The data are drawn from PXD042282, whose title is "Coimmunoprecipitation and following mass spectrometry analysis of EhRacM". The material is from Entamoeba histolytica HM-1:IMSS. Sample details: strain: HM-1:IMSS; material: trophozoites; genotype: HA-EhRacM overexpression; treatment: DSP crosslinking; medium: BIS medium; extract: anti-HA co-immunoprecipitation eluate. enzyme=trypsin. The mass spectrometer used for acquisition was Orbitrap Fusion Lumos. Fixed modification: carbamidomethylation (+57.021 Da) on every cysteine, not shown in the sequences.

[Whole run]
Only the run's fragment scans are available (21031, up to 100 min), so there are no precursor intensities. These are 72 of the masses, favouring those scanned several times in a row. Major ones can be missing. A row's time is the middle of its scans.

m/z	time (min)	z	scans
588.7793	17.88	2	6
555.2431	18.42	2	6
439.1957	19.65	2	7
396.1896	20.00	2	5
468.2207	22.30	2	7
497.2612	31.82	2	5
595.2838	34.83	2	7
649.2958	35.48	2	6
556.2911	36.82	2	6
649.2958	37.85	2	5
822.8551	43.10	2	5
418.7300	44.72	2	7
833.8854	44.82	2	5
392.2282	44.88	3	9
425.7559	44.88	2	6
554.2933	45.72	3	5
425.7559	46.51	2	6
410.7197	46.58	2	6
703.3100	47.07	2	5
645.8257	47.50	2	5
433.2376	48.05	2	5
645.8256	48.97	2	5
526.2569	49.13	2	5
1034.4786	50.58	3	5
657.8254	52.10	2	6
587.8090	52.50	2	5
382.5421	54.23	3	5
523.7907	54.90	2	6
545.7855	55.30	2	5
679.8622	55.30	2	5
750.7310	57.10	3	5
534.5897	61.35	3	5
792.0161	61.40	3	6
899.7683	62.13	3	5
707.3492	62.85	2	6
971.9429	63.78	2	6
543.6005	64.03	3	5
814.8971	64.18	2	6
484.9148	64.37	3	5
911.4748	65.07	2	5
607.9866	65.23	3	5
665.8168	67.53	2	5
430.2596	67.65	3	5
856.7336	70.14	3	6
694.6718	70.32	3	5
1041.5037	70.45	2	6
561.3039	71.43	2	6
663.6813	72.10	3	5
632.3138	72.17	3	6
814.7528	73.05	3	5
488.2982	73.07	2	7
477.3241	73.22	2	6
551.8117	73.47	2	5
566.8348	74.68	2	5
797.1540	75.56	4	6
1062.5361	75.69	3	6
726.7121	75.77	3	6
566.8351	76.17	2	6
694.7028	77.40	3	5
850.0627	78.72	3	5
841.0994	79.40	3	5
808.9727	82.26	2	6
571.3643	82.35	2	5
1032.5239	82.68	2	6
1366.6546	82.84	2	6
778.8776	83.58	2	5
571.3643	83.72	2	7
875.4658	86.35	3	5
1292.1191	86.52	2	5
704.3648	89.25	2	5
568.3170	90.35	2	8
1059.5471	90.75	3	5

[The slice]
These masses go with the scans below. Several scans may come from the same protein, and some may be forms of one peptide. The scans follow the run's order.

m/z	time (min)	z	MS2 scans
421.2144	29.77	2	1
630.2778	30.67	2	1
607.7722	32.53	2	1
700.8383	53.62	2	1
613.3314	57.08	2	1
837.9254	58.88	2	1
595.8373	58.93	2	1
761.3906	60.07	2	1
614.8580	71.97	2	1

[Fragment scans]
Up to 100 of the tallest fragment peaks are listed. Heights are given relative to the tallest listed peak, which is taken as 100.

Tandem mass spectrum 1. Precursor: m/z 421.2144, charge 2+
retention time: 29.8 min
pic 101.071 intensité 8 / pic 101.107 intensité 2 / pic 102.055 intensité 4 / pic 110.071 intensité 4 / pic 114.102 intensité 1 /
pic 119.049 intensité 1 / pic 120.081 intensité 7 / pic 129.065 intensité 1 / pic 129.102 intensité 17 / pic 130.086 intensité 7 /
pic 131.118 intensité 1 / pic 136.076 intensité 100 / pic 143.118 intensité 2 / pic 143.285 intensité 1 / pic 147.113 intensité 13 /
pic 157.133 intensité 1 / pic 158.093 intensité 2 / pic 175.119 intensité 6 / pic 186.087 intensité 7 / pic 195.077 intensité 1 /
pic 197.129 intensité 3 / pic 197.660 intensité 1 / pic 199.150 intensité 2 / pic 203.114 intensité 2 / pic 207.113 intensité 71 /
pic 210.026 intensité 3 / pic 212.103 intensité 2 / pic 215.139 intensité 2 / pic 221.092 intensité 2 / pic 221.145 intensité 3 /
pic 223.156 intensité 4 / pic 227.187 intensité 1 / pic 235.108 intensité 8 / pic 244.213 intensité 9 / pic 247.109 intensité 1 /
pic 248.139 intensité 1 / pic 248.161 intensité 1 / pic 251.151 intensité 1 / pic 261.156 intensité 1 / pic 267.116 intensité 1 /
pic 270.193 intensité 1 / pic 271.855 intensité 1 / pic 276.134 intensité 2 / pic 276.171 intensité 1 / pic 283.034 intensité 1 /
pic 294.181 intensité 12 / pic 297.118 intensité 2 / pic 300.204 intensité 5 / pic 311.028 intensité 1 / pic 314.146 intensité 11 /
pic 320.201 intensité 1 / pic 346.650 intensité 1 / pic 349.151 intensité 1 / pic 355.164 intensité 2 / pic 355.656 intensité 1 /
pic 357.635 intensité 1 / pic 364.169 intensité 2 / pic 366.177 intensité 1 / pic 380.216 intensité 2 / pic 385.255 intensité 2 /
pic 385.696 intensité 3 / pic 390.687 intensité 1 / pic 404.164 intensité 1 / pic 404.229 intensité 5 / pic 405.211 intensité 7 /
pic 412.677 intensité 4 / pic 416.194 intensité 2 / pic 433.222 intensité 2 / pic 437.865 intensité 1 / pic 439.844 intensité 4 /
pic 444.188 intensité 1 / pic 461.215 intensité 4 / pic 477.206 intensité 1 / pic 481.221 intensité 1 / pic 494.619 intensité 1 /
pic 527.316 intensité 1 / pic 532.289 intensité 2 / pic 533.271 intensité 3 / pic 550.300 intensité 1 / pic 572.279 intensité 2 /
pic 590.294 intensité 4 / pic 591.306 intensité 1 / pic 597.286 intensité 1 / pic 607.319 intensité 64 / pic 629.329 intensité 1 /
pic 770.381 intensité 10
Peak identities:
m/z 147.113: y1
m/z 294.181: y2
m/z 550.300: y4
m/z 607.319: y5
m/z 770.381: y6
m/z 385.696: y6(2+)
m/z 235.108: b2
m/z 129.102: y1-H2O
m/z 130.086: y1-NH3
m/z 276.171: y2-H2O
m/z 404.229: y3-H2O
m/z 405.211: y3-NH3
m/z 532.289: y4-H2O
m/z 533.271: y4-NH3
m/z 590.294: y5-NH3
m/z 207.113: a2
m/z 158.093: internal-GQ-CO
m/z 186.087: internal-GQ
m/z 221.092: internal-YG
m/z 248.139: internal-QF-CO
m/z 276.134: internal-QF
m/z 314.146: internal-GQQ
m/z 349.151: internal-YGQ
m/z 461.215: internal-GQQF
m/z 477.206: internal-YGQQ
m/z 101.071: imm Q
m/z 101.107: imm K
m/z 120.081: imm F
m/z 136.076: imm Y
Suggested sequence: AYGQQFK - 0.99
From: Uncharacterized protein (EHI_026470, C4M5W7)

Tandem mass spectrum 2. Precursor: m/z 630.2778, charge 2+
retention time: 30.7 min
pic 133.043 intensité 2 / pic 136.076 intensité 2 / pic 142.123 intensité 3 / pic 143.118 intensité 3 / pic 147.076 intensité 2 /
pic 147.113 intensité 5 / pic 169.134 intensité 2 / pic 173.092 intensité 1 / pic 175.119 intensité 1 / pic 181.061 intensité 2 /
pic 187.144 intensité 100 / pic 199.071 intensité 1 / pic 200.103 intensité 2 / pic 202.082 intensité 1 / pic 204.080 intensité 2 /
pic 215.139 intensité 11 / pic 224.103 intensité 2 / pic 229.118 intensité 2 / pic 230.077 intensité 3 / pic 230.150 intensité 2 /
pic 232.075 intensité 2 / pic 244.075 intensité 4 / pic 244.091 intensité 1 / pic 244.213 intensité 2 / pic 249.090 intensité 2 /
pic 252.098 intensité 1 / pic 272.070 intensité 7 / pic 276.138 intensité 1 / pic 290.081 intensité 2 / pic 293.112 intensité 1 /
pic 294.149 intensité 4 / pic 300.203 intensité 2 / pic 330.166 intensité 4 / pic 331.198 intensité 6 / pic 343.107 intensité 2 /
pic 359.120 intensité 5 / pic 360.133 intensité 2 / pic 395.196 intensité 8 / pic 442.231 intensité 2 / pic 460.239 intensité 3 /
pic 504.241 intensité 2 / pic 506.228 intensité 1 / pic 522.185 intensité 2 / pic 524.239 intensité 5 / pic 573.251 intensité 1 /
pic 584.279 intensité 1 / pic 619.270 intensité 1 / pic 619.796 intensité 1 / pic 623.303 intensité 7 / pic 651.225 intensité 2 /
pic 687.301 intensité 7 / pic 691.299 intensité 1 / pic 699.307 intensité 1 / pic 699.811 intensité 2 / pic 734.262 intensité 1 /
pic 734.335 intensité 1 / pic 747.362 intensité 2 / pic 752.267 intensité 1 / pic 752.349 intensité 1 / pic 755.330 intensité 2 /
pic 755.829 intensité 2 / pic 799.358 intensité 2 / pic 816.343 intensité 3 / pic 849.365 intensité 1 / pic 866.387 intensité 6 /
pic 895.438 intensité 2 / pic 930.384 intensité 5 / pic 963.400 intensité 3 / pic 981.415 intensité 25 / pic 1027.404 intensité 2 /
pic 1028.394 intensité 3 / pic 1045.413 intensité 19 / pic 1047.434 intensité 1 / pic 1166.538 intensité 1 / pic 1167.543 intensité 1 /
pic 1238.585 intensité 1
Peak identities:
m/z 147.113: y1
m/z 294.149: y2
m/z 395.196: y3
m/z 524.239: y4
m/z 687.301: y5
m/z 816.343: y6
m/z 930.384: y7
m/z 1045.413: y8
m/z 215.139: b2
m/z 330.166: b3
m/z 573.251: b5
m/z 230.150: y2-CH4SO
m/z 276.138: y2-H2O
m/z 331.198: y3-CH4SO
m/z 460.239: y4-CH4SO
m/z 506.228: y4-H2O
m/z 623.303: y5-CH4SO
m/z 752.349: y6-CH4SO
m/z 866.387: y7-CH4SO
m/z 981.415: y8-CH4SO
m/z 1027.404: y8-H2O
m/z 1028.394: y8-NH3
m/z 187.144: a2
m/z 202.082: internal-DN-CO
m/z 229.118: internal-ID
m/z 230.077: internal-DN
m/z 244.091: internal-NE
m/z 249.090: internal-TM[+15.9949]
m/z 293.112: internal-EY
m/z 359.120: internal-DNE
m/z 522.185: internal-DNEY
m/z 136.076: imm Y
Suggested sequence: TIDNEYETM[+15.9949]K - 0.99
From: Uncharacterized protein (EHI_026470, C4M5W7)
Likely interfering peptide: ECAQCASNAFKDENNK, 3+, precursor 629.27. Ions: b2 290.081, y4 504.241, y5 619.270, y6 747.362, y10 1166.538

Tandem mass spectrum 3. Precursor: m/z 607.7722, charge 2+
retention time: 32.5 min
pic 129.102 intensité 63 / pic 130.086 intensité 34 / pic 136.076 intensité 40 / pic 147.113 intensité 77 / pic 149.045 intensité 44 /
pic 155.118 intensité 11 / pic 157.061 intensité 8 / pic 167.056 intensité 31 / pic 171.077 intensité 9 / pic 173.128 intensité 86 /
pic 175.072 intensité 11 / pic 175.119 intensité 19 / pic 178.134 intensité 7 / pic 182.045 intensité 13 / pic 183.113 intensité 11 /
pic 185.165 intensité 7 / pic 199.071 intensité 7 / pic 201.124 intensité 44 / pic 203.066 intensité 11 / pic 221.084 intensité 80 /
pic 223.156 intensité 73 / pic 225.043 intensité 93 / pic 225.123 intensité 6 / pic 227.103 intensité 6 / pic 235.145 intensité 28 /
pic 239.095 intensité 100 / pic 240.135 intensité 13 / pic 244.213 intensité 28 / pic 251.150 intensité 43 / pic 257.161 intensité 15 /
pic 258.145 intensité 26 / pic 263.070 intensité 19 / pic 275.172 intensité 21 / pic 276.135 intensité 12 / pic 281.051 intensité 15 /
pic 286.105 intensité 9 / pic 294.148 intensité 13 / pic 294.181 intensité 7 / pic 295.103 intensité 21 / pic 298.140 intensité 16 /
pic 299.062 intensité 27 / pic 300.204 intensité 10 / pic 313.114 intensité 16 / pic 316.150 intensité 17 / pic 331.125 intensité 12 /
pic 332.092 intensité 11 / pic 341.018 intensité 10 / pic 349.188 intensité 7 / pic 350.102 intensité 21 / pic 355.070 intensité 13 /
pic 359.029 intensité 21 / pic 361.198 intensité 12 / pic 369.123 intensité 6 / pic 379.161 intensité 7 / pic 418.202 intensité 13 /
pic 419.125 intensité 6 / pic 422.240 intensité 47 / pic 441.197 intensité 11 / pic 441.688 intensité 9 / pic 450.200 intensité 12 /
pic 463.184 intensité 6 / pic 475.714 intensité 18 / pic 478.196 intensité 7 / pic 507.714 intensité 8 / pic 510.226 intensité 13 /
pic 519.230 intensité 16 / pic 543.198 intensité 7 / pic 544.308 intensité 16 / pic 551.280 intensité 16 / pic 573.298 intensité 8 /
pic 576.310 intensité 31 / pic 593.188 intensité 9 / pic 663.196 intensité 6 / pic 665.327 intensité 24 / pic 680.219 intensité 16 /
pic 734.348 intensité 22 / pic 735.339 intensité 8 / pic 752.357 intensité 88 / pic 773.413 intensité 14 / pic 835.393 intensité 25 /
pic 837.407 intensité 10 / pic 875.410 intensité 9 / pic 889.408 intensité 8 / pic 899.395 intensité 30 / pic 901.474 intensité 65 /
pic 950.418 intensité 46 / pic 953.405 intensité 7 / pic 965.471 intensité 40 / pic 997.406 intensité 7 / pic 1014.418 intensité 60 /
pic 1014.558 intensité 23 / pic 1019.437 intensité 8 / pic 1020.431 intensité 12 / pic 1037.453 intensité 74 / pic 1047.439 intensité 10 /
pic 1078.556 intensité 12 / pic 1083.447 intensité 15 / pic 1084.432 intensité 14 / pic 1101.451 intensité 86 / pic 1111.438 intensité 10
Peak identities:
m/z 147.113: y1
m/z 275.172: y2
m/z 422.240: y3
m/z 551.280: y4
m/z 665.327: y5
m/z 752.357: y6
m/z 899.395: y7
m/z 450.200: y7(2+)
m/z 1014.418: y8
m/z 507.714: y8(2+)
m/z 1101.451: y9
m/z 201.124: b2
m/z 316.150: b3
m/z 463.184: b4
m/z 129.102: y1-H2O
m/z 130.086: y1-NH3
m/z 257.161: y2-H2O
m/z 258.145: y2-NH3
m/z 734.348: y6-H2O
m/z 835.393: y7-CH4SO
m/z 418.202: y7-CH4SO(2+)
m/z 441.197: y7-H2O(2+)
m/z 441.688: y7-NH3(2+)
m/z 950.418: y8-CH4SO
m/z 475.714: y8-CH4SO(2+)
m/z 1037.453: y9-CH4SO
m/z 1083.447: y9-H2O
m/z 1084.432: y9-NH3
m/z 183.113: b2-H2O
m/z 298.140: b3-H2O
m/z 173.128: a2
m/z 313.114: internal-SNE-H2O
m/z 331.125: internal-SNE
m/z 332.092: internal-SDM[+15.9949]-H2O
m/z 350.102: internal-SDM[+15.9949]
m/z 478.196: internal-SNEF
Suggested sequence: LSDM[+15.9949]SNEFQK - 0.99
From: Uncharacterized protein (EHI_026470, C4M5W7)

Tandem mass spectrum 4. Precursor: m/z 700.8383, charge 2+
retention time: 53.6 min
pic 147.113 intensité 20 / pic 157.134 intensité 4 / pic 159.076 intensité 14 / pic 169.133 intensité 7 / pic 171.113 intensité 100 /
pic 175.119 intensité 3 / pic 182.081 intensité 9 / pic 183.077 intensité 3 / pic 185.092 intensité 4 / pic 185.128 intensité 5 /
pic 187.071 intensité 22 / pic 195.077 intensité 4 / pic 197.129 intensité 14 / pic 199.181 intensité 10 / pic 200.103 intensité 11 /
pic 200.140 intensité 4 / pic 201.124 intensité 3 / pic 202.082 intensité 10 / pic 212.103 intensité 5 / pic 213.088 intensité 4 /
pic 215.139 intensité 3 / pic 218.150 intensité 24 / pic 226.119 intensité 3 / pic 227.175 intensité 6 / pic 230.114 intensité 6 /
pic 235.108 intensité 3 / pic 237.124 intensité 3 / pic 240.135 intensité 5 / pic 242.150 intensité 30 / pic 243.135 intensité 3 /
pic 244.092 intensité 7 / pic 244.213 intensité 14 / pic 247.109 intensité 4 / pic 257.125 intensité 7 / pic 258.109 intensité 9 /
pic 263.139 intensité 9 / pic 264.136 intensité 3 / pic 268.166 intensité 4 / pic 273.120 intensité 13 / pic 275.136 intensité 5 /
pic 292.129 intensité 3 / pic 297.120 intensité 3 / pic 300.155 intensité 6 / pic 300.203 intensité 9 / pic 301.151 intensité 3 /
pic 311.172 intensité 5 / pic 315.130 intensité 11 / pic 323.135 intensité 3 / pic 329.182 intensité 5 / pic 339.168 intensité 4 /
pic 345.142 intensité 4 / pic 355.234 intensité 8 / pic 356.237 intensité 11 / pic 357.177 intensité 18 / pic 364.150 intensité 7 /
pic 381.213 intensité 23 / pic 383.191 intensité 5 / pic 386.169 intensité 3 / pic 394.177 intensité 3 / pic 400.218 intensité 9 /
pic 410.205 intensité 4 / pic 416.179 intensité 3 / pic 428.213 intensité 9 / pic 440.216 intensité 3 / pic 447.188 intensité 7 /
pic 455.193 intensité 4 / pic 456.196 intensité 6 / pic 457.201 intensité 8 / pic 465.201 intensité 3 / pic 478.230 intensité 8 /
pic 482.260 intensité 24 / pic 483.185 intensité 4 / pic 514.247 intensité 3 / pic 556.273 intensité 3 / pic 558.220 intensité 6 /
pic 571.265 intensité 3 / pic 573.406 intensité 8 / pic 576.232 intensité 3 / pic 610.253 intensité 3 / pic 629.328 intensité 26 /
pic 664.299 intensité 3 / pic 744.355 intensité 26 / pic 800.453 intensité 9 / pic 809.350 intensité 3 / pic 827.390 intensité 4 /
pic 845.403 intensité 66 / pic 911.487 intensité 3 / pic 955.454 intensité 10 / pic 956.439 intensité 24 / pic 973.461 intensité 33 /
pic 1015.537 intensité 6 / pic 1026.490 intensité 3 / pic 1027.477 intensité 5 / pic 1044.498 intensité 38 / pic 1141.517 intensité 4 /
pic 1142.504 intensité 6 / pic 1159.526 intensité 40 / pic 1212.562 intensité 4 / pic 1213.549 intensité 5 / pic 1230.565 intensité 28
Peak identities:
m/z 147.113: y1
m/z 218.150: y2
m/z 381.213: y3
m/z 482.260: y4
m/z 629.328: y5
m/z 744.355: y6
m/z 845.403: y7
m/z 973.461: y8
m/z 1044.498: y9
m/z 1159.526: y10
m/z 1230.565: y11
m/z 171.113: b2
m/z 242.150: b3
m/z 357.177: b4
m/z 428.213: b5
m/z 556.273: b6
m/z 200.140: y2-H2O
m/z 201.124: y2-NH3
m/z 827.390: y7-H2O
m/z 955.454: y8-H2O
m/z 956.439: y8-NH3
m/z 478.230: y8-H2O(2+)
m/z 1026.490: y9-H2O
m/z 1027.477: y9-NH3
m/z 1141.517: y10-H2O
m/z 1142.504: y10-NH3
m/z 571.265: y10-H2O(2+)
m/z 1212.562: y11-H2O
m/z 339.168: b4-H2O
m/z 410.205: b5-H2O
m/z 329.182: a4
m/z 400.218: a5
m/z 157.134: internal-LA-CO
m/z 159.076: internal-AD-CO
m/z 185.128: internal-LA
m/z 187.071: internal-AD
m/z 200.103: internal-AQ
m/z 212.103: internal-QT-H2O
m/z 230.114: internal-QT
m/z 235.108: internal-YA
m/z 258.109: internal-ADA
m/z 300.155: internal-LAD
m/z 301.151: internal-AQT
m/z 315.130: internal-DAQ
m/z 345.142: internal-QTD
m/z 364.150: internal-TDF
m/z 386.169: internal-ADAQ
m/z 416.179: internal-DAQT
m/z 465.201: internal-TDFT
Suggested sequence: GLADAQTDFTYAK - 0.99
From: Uncharacterized protein (EHI_026470, C4M5W7)

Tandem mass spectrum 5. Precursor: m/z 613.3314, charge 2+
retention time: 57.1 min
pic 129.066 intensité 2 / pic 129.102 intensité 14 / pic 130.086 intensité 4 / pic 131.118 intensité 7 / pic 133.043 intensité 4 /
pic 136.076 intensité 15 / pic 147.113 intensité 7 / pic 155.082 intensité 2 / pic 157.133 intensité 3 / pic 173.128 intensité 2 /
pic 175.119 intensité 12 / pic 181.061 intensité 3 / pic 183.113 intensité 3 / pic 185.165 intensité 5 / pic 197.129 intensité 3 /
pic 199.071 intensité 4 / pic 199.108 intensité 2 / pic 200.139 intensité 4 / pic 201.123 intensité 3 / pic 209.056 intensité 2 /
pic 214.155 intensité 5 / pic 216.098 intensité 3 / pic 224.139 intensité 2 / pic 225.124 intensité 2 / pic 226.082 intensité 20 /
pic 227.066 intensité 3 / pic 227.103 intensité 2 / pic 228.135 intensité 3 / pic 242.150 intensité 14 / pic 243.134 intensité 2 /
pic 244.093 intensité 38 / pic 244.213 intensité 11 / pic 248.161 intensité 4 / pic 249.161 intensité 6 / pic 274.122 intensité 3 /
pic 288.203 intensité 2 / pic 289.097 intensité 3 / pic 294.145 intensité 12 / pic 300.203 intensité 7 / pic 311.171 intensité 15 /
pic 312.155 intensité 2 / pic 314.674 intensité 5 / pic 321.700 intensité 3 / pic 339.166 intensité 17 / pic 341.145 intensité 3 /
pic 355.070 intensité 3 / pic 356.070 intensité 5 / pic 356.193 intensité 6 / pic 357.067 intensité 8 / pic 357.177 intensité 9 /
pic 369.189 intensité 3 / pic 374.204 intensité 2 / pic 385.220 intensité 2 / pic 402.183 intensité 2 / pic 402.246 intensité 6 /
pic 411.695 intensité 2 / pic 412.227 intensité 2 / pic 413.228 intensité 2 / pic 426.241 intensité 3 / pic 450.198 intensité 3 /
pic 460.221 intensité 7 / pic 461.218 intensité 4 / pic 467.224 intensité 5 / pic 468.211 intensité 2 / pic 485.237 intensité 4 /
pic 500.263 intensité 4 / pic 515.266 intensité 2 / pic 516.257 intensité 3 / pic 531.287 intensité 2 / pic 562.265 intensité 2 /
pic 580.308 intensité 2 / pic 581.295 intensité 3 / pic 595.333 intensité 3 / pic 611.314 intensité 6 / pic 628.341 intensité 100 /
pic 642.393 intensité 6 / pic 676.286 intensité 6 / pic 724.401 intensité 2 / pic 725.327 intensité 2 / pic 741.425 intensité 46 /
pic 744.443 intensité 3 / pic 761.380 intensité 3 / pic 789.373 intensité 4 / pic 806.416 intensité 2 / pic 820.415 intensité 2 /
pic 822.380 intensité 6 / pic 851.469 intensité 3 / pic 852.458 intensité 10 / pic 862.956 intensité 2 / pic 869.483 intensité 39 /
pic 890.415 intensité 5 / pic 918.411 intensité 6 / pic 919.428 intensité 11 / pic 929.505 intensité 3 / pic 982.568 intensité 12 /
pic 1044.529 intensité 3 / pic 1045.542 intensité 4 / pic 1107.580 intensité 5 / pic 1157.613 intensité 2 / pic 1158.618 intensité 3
Peak identities:
m/z 175.119: y1
m/z 288.203: y2
m/z 402.246: y3
m/z 531.287: y4
m/z 628.341: y5
m/z 314.674: y5(2+)
m/z 741.425: y6
m/z 869.483: y7
m/z 982.568: y8
m/z 244.093: b2
m/z 357.177: b3
m/z 485.237: b4
m/z 385.220: y3-NH3
m/z 611.314: y5-NH3
m/z 724.401: y6-NH3
m/z 851.469: y7-H2O
m/z 852.458: y7-NH3
m/z 426.241: y7-H2O(2+)
m/z 226.082: b2-H2O
m/z 227.066: b2-NH3
m/z 339.166: b3-H2O
m/z 467.224: b4-H2O
m/z 468.211: b4-NH3
m/z 580.308: b5-H2O
m/z 581.295: b5-NH3
m/z 216.098: a2
m/z 199.108: internal-PE-CO
m/z 200.139: internal-NI-CO
m/z 214.155: internal-IQ-CO
m/z 227.103: internal-PE
m/z 228.135: internal-NI
m/z 242.150: internal-IQ
m/z 341.145: internal-PEN
m/z 356.193: internal-NIQ
Suggested sequence: ENIQLPENLR - 0.99
From: Uncharacterized protein (EHI_143640, C4M810)

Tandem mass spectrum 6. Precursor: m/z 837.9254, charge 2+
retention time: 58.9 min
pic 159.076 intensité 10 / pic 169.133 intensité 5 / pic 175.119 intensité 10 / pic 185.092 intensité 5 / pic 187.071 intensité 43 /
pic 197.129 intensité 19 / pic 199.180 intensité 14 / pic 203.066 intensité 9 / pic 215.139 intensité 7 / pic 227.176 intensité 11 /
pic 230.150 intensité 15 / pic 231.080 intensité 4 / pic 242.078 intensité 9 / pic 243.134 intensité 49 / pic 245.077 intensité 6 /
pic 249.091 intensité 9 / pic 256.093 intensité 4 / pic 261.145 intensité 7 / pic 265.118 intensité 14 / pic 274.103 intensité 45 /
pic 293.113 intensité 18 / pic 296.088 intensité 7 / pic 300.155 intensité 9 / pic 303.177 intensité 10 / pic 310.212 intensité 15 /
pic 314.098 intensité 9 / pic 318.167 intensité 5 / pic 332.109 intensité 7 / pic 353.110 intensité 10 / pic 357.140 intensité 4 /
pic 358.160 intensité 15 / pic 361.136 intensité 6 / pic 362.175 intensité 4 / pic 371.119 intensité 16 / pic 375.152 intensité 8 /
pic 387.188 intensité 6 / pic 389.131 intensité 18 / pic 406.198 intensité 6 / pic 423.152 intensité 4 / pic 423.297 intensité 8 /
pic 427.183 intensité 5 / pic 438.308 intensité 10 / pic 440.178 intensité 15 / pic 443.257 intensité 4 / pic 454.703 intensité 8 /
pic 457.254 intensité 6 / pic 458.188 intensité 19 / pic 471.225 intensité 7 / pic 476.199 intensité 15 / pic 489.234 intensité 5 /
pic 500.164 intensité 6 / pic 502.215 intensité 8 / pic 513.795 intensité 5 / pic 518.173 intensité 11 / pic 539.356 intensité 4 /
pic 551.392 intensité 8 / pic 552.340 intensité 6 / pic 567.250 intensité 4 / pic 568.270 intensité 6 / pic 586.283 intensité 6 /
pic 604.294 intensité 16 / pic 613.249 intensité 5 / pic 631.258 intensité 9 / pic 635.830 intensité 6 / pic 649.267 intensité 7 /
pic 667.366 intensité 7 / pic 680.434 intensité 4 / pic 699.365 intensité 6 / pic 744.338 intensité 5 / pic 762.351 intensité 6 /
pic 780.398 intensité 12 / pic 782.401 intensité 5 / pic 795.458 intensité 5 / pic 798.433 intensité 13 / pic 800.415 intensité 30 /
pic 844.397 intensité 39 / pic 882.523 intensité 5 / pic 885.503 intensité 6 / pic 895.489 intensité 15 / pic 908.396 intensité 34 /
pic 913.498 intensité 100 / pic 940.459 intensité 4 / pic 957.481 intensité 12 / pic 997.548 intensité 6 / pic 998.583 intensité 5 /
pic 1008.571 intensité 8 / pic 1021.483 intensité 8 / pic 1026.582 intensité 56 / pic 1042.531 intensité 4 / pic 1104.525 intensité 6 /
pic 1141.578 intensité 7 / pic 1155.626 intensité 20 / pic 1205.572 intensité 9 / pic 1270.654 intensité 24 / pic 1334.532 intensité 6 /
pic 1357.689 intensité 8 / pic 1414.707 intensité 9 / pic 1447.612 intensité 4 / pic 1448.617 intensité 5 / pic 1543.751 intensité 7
Peak identities:
m/z 261.145: y2
m/z 318.167: y3
m/z 649.267: y6
m/z 762.351: y7
m/z 274.103: b3
m/z 375.152: b4
m/z 476.199: b5
m/z 604.294: b6
m/z 800.415: b8
m/z 913.498: b9
m/z 457.254: b9(2+)
m/z 1026.582: b10
m/z 513.795: b10(2+)
m/z 1155.626: b11
m/z 1270.654: b12
m/z 635.830: b12(2+)
m/z 1357.689: b13
m/z 1414.707: b14
m/z 1543.751: b15
m/z 243.134: y2-H2O
m/z 300.155: y3-H2O
m/z 387.188: y4-H2O
m/z 502.215: y5-H2O
m/z 631.258: y6-H2O
m/z 744.338: y7-H2O
m/z 256.093: b3-H2O
m/z 357.140: b4-H2O
m/z 458.188: b5-H2O
m/z 586.283: b6-H2O
m/z 782.401: b8-H2O
m/z 895.489: b9-H2O
m/z 1008.571: b10-H2O
m/z 885.503: a9
m/z 998.583: a10
m/z 159.076: internal-GE-CO
m/z 169.133: internal-PV-CO
m/z 187.071: internal-GE
m/z 197.129: internal-PV
m/z 199.180: internal-II-CO
m/z 203.066: internal-DS
m/z 227.176: internal-II
m/z 230.150: internal-TK
m/z 245.077: internal-ED
m/z 310.212: internal-PVI
m/z 314.098: internal-EDS-H2O
m/z 332.109: internal-EDS
m/z 358.160: internal-IED
m/z 389.131: internal-EDSG
m/z 423.297: internal-PVII
m/z 438.308: internal-KPVI
m/z 552.340: internal-PVIIE
m/z 667.366: internal-PVIIED
Suggested sequence: SGETTKPVIIEDSGEL - 0.99
From: Peptidyl-prolyl cis-trans isomerase (EHI_083580, C4M942)

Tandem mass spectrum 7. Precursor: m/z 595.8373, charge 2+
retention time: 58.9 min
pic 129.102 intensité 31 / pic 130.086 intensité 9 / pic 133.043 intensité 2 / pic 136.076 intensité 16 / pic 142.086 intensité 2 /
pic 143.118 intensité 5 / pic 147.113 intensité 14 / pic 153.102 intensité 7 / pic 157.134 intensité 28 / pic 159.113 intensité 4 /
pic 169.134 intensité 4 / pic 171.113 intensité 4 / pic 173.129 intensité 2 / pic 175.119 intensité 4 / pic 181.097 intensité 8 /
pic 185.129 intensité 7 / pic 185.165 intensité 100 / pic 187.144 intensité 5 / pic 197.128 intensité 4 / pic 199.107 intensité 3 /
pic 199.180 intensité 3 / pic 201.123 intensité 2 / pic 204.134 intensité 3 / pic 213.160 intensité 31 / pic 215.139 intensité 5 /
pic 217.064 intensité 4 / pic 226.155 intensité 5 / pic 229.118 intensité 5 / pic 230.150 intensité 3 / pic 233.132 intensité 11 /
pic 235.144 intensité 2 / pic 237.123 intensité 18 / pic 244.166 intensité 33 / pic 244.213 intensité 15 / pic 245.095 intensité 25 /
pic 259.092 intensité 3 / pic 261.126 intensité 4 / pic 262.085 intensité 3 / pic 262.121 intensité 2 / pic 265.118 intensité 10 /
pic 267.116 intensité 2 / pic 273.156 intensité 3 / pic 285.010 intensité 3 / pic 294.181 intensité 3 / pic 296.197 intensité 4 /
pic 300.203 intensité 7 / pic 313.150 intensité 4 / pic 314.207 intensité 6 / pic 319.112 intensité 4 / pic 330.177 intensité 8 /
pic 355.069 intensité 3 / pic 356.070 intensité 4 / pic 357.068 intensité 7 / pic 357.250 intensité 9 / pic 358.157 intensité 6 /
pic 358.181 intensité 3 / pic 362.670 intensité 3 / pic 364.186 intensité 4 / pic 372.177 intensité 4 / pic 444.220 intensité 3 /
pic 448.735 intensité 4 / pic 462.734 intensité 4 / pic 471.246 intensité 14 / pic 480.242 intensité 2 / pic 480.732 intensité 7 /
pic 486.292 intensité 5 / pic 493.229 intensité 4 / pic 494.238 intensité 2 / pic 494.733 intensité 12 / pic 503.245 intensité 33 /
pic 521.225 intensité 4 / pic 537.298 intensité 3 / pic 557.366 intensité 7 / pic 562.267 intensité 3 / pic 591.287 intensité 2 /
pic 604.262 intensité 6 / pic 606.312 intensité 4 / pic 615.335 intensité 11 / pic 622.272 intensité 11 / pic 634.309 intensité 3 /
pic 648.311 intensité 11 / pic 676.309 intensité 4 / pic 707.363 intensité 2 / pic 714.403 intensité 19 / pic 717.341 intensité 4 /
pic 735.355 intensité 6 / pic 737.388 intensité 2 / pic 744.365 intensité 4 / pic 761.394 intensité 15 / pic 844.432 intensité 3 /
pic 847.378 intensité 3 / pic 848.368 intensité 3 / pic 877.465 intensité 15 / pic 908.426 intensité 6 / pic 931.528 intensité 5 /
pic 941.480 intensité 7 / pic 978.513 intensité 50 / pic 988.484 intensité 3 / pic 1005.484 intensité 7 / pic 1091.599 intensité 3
Peak identities:
m/z 147.113: y1
m/z 244.166: y2
m/z 357.250: y3
m/z 486.292: y4
m/z 615.335: y5
m/z 714.403: y6
m/z 877.465: y7
m/z 978.513: y8
m/z 1091.599: y9
m/z 213.160: b2
m/z 314.207: b3
m/z 129.102: y1-H2O
m/z 130.086: y1-NH3
m/z 226.155: y2-H2O
m/z 537.298: y9-H2O(2+)
m/z 296.197: b3-H2O
m/z 185.165: a2
m/z 364.186: internal-TYV
m/z 372.177: internal-EEL
m/z 471.246: internal-VEEL
m/z 493.229: internal-TYVE
m/z 521.225: internal-YVEE
m/z 136.076: imm Y
Suggested sequence: VITYVEELPK - 0.99
From: Uncharacterized protein (EHI_026470, C4M5W7)

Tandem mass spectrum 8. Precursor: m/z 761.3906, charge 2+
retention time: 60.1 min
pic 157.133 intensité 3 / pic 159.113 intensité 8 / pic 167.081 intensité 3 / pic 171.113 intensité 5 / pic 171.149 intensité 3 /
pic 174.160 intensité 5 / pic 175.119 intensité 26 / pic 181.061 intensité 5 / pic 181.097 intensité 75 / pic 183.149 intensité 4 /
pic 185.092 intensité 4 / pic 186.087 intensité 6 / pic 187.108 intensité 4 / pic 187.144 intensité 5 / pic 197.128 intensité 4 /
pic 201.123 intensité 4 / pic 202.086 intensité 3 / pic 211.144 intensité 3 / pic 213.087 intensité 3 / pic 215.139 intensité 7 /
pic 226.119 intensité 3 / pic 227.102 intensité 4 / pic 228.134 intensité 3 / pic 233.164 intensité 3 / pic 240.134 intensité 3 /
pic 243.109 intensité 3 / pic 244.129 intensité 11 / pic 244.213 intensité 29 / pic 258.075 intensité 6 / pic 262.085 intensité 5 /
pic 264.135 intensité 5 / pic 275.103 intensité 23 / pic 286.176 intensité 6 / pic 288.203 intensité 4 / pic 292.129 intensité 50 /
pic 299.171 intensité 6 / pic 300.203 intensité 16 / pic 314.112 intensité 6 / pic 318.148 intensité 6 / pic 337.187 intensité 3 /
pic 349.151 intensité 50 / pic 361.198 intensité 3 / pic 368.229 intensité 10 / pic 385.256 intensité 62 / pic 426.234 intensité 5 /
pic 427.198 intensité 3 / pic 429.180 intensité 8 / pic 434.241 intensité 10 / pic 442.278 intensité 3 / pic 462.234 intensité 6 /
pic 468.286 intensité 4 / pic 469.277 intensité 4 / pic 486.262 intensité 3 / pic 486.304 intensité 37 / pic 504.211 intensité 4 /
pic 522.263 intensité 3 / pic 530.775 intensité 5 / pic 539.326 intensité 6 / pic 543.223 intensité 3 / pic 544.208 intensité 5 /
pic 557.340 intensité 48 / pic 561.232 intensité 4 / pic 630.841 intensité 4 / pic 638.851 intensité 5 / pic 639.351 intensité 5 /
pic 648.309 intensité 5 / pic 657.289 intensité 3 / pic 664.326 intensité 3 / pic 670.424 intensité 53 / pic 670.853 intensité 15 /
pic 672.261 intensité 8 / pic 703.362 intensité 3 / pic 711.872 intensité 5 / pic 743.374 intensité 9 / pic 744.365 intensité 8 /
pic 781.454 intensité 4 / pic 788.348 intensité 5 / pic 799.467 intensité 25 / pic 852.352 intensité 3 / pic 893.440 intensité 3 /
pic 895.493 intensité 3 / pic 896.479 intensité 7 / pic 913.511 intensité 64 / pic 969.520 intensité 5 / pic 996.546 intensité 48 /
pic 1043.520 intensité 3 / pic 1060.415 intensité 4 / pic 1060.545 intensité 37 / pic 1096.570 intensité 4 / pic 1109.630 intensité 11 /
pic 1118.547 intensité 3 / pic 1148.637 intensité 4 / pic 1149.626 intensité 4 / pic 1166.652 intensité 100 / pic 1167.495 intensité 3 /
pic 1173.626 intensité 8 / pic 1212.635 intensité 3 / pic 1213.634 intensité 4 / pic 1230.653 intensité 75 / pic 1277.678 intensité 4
Peak identities:
m/z 175.119: y1
m/z 288.203: y2
m/z 385.256: y3
m/z 486.304: y4
m/z 557.340: y5
m/z 670.424: y6
m/z 799.467: y7
m/z 913.511: y8
m/z 1060.545: y9
m/z 530.775: y9(2+)
m/z 1173.626: y10
m/z 1230.653: y11
m/z 292.129: b2
m/z 349.151: b3
m/z 462.234: b4
m/z 852.352: b7
m/z 368.229: y3-NH3
m/z 469.277: y4-NH3
m/z 539.326: y5-H2O
m/z 781.454: y7-H2O
m/z 895.493: y8-H2O
m/z 896.479: y8-NH3
m/z 996.546: y9-CH4SO
m/z 1043.520: y9-NH3
m/z 522.263: y9-NH3(2+)
m/z 1109.630: y10-CH4SO
m/z 1166.652: y11-CH4SO
m/z 1212.635: y11-H2O
m/z 1213.634: y11-NH3
m/z 670.853: y12-H2O(2+)
m/z 275.103: b2-NH3
m/z 264.135: a2
m/z 434.241: a4
m/z 171.113: internal-GL
m/z 183.149: internal-PL-CO
m/z 186.087: internal-QG
m/z 211.144: internal-PL
m/z 262.085: internal-M[+15.9949]N
m/z 286.176: internal-LAT
m/z 299.171: internal-QGL
m/z 318.148: internal-GLM[+15.9949]
m/z 504.211: internal-LM[+15.9949]NE
Suggested sequence: YQGLM[+15.9949]NELATPLR - 0.99
From: Uncharacterized protein (EHI_026470, C4M5W7)

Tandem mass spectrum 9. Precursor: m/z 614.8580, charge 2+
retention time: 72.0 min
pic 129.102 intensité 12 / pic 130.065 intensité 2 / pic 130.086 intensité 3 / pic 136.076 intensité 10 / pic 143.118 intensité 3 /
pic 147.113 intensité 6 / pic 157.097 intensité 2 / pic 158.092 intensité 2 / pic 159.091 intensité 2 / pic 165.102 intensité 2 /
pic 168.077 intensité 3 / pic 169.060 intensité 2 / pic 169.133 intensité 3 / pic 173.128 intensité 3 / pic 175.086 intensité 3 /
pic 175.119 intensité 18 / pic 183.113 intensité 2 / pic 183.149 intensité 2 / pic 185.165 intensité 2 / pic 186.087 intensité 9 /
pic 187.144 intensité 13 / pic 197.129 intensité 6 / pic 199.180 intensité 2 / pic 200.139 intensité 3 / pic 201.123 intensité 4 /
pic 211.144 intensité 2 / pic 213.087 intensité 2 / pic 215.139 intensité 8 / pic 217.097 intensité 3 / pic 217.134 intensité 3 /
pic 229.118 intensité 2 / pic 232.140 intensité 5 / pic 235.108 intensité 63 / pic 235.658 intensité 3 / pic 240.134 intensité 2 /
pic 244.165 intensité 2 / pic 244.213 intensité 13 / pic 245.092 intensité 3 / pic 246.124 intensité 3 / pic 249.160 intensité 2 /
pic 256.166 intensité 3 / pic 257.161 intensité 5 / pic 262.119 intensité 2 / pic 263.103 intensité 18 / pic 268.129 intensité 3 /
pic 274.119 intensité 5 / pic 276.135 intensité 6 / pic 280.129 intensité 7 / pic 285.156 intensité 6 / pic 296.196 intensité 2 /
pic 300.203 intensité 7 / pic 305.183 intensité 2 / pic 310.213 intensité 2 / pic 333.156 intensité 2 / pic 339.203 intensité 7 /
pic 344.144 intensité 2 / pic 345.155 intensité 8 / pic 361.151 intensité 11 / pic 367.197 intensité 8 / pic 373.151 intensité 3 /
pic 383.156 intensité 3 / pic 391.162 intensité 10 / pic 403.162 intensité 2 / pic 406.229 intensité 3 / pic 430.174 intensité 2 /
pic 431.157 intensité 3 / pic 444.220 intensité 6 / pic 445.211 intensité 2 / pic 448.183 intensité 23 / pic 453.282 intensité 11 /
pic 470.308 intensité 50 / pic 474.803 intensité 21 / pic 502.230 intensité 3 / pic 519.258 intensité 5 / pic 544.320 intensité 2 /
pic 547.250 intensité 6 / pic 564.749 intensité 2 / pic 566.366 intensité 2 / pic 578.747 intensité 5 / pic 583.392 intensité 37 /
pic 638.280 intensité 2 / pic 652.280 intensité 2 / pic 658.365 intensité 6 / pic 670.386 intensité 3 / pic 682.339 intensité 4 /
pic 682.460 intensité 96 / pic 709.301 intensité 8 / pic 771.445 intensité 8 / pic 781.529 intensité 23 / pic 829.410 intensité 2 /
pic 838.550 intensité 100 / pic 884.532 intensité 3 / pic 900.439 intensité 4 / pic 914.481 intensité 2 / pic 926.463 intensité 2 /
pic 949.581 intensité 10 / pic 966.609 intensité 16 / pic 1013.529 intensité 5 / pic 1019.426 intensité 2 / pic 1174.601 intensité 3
Peak identities:
m/z 175.119: y1
m/z 470.308: y4
m/z 583.392: y5
m/z 682.460: y6
m/z 781.529: y7
m/z 838.550: y8
m/z 966.609: y9
m/z 263.103: b2
m/z 391.162: b3
m/z 448.183: b4
m/z 547.250: b5
m/z 158.092: y1-NH3
m/z 257.161: y2-NH3
m/z 453.282: y4-NH3
m/z 566.366: y5-NH3
m/z 949.581: y9-NH3
m/z 245.092: b2-H2O
m/z 373.151: b3-H2O
m/z 430.174: b4-H2O
m/z 431.157: b4-NH3
m/z 235.108: a2
m/z 519.258: a5
m/z 129.102: internal-GV-CO
m/z 157.097: internal-GV
m/z 169.133: internal-PV-CO
m/z 183.149: internal-LP-CO
m/z 186.087: internal-QG
m/z 197.129: internal-PV
m/z 211.144: internal-LP
m/z 256.166: internal-GVV
m/z 276.135: internal-FQ
m/z 285.156: internal-QGV
m/z 296.196: internal-PVV
m/z 310.213: internal-VLP
m/z 333.156: internal-FQG
Suggested sequence: DFQGVVLPVVR - 0.99
From: Uncharacterized protein (EHI_026470, C4M5W7)

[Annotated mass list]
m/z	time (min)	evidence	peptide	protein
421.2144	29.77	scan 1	AYGQQFK	Uncharacterized protein (C4M5W7)
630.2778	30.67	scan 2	TIDNEYETM[+15.9949]K	Uncharacterized protein (C4M5W7)
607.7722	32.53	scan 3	LSDM[+15.9949]SNEFQK	Uncharacterized protein (C4M5W7)
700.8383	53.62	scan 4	GLADAQTDFTYAK	Uncharacterized protein (C4M5W7)
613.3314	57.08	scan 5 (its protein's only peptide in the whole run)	ENIQLPENLR	Uncharacterized protein (C4M810) (rests on one peptide)
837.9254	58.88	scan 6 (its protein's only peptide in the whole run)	SGETTKPVIIEDSGEL	Peptidyl-prolyl cis-trans isomerase (C4M942) (rests on one peptide)
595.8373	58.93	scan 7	VITYVEELPK	Uncharacterized protein (C4M5W7)
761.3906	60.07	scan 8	YQGLM[+15.9949]NELATPLR	Uncharacterized protein (C4M5W7)
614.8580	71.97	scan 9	DFQGVVLPVVR	Uncharacterized protein (C4M5W7)

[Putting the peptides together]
- Scans 1, 2, 3, 4, 7, 8 and 9: 7 peptides of Uncharacterized protein (EHI_026470, C4M5W7). These scans cover residues 21-30, 33-52, 102-121, 157-169 and 189-199 of its 375 residues.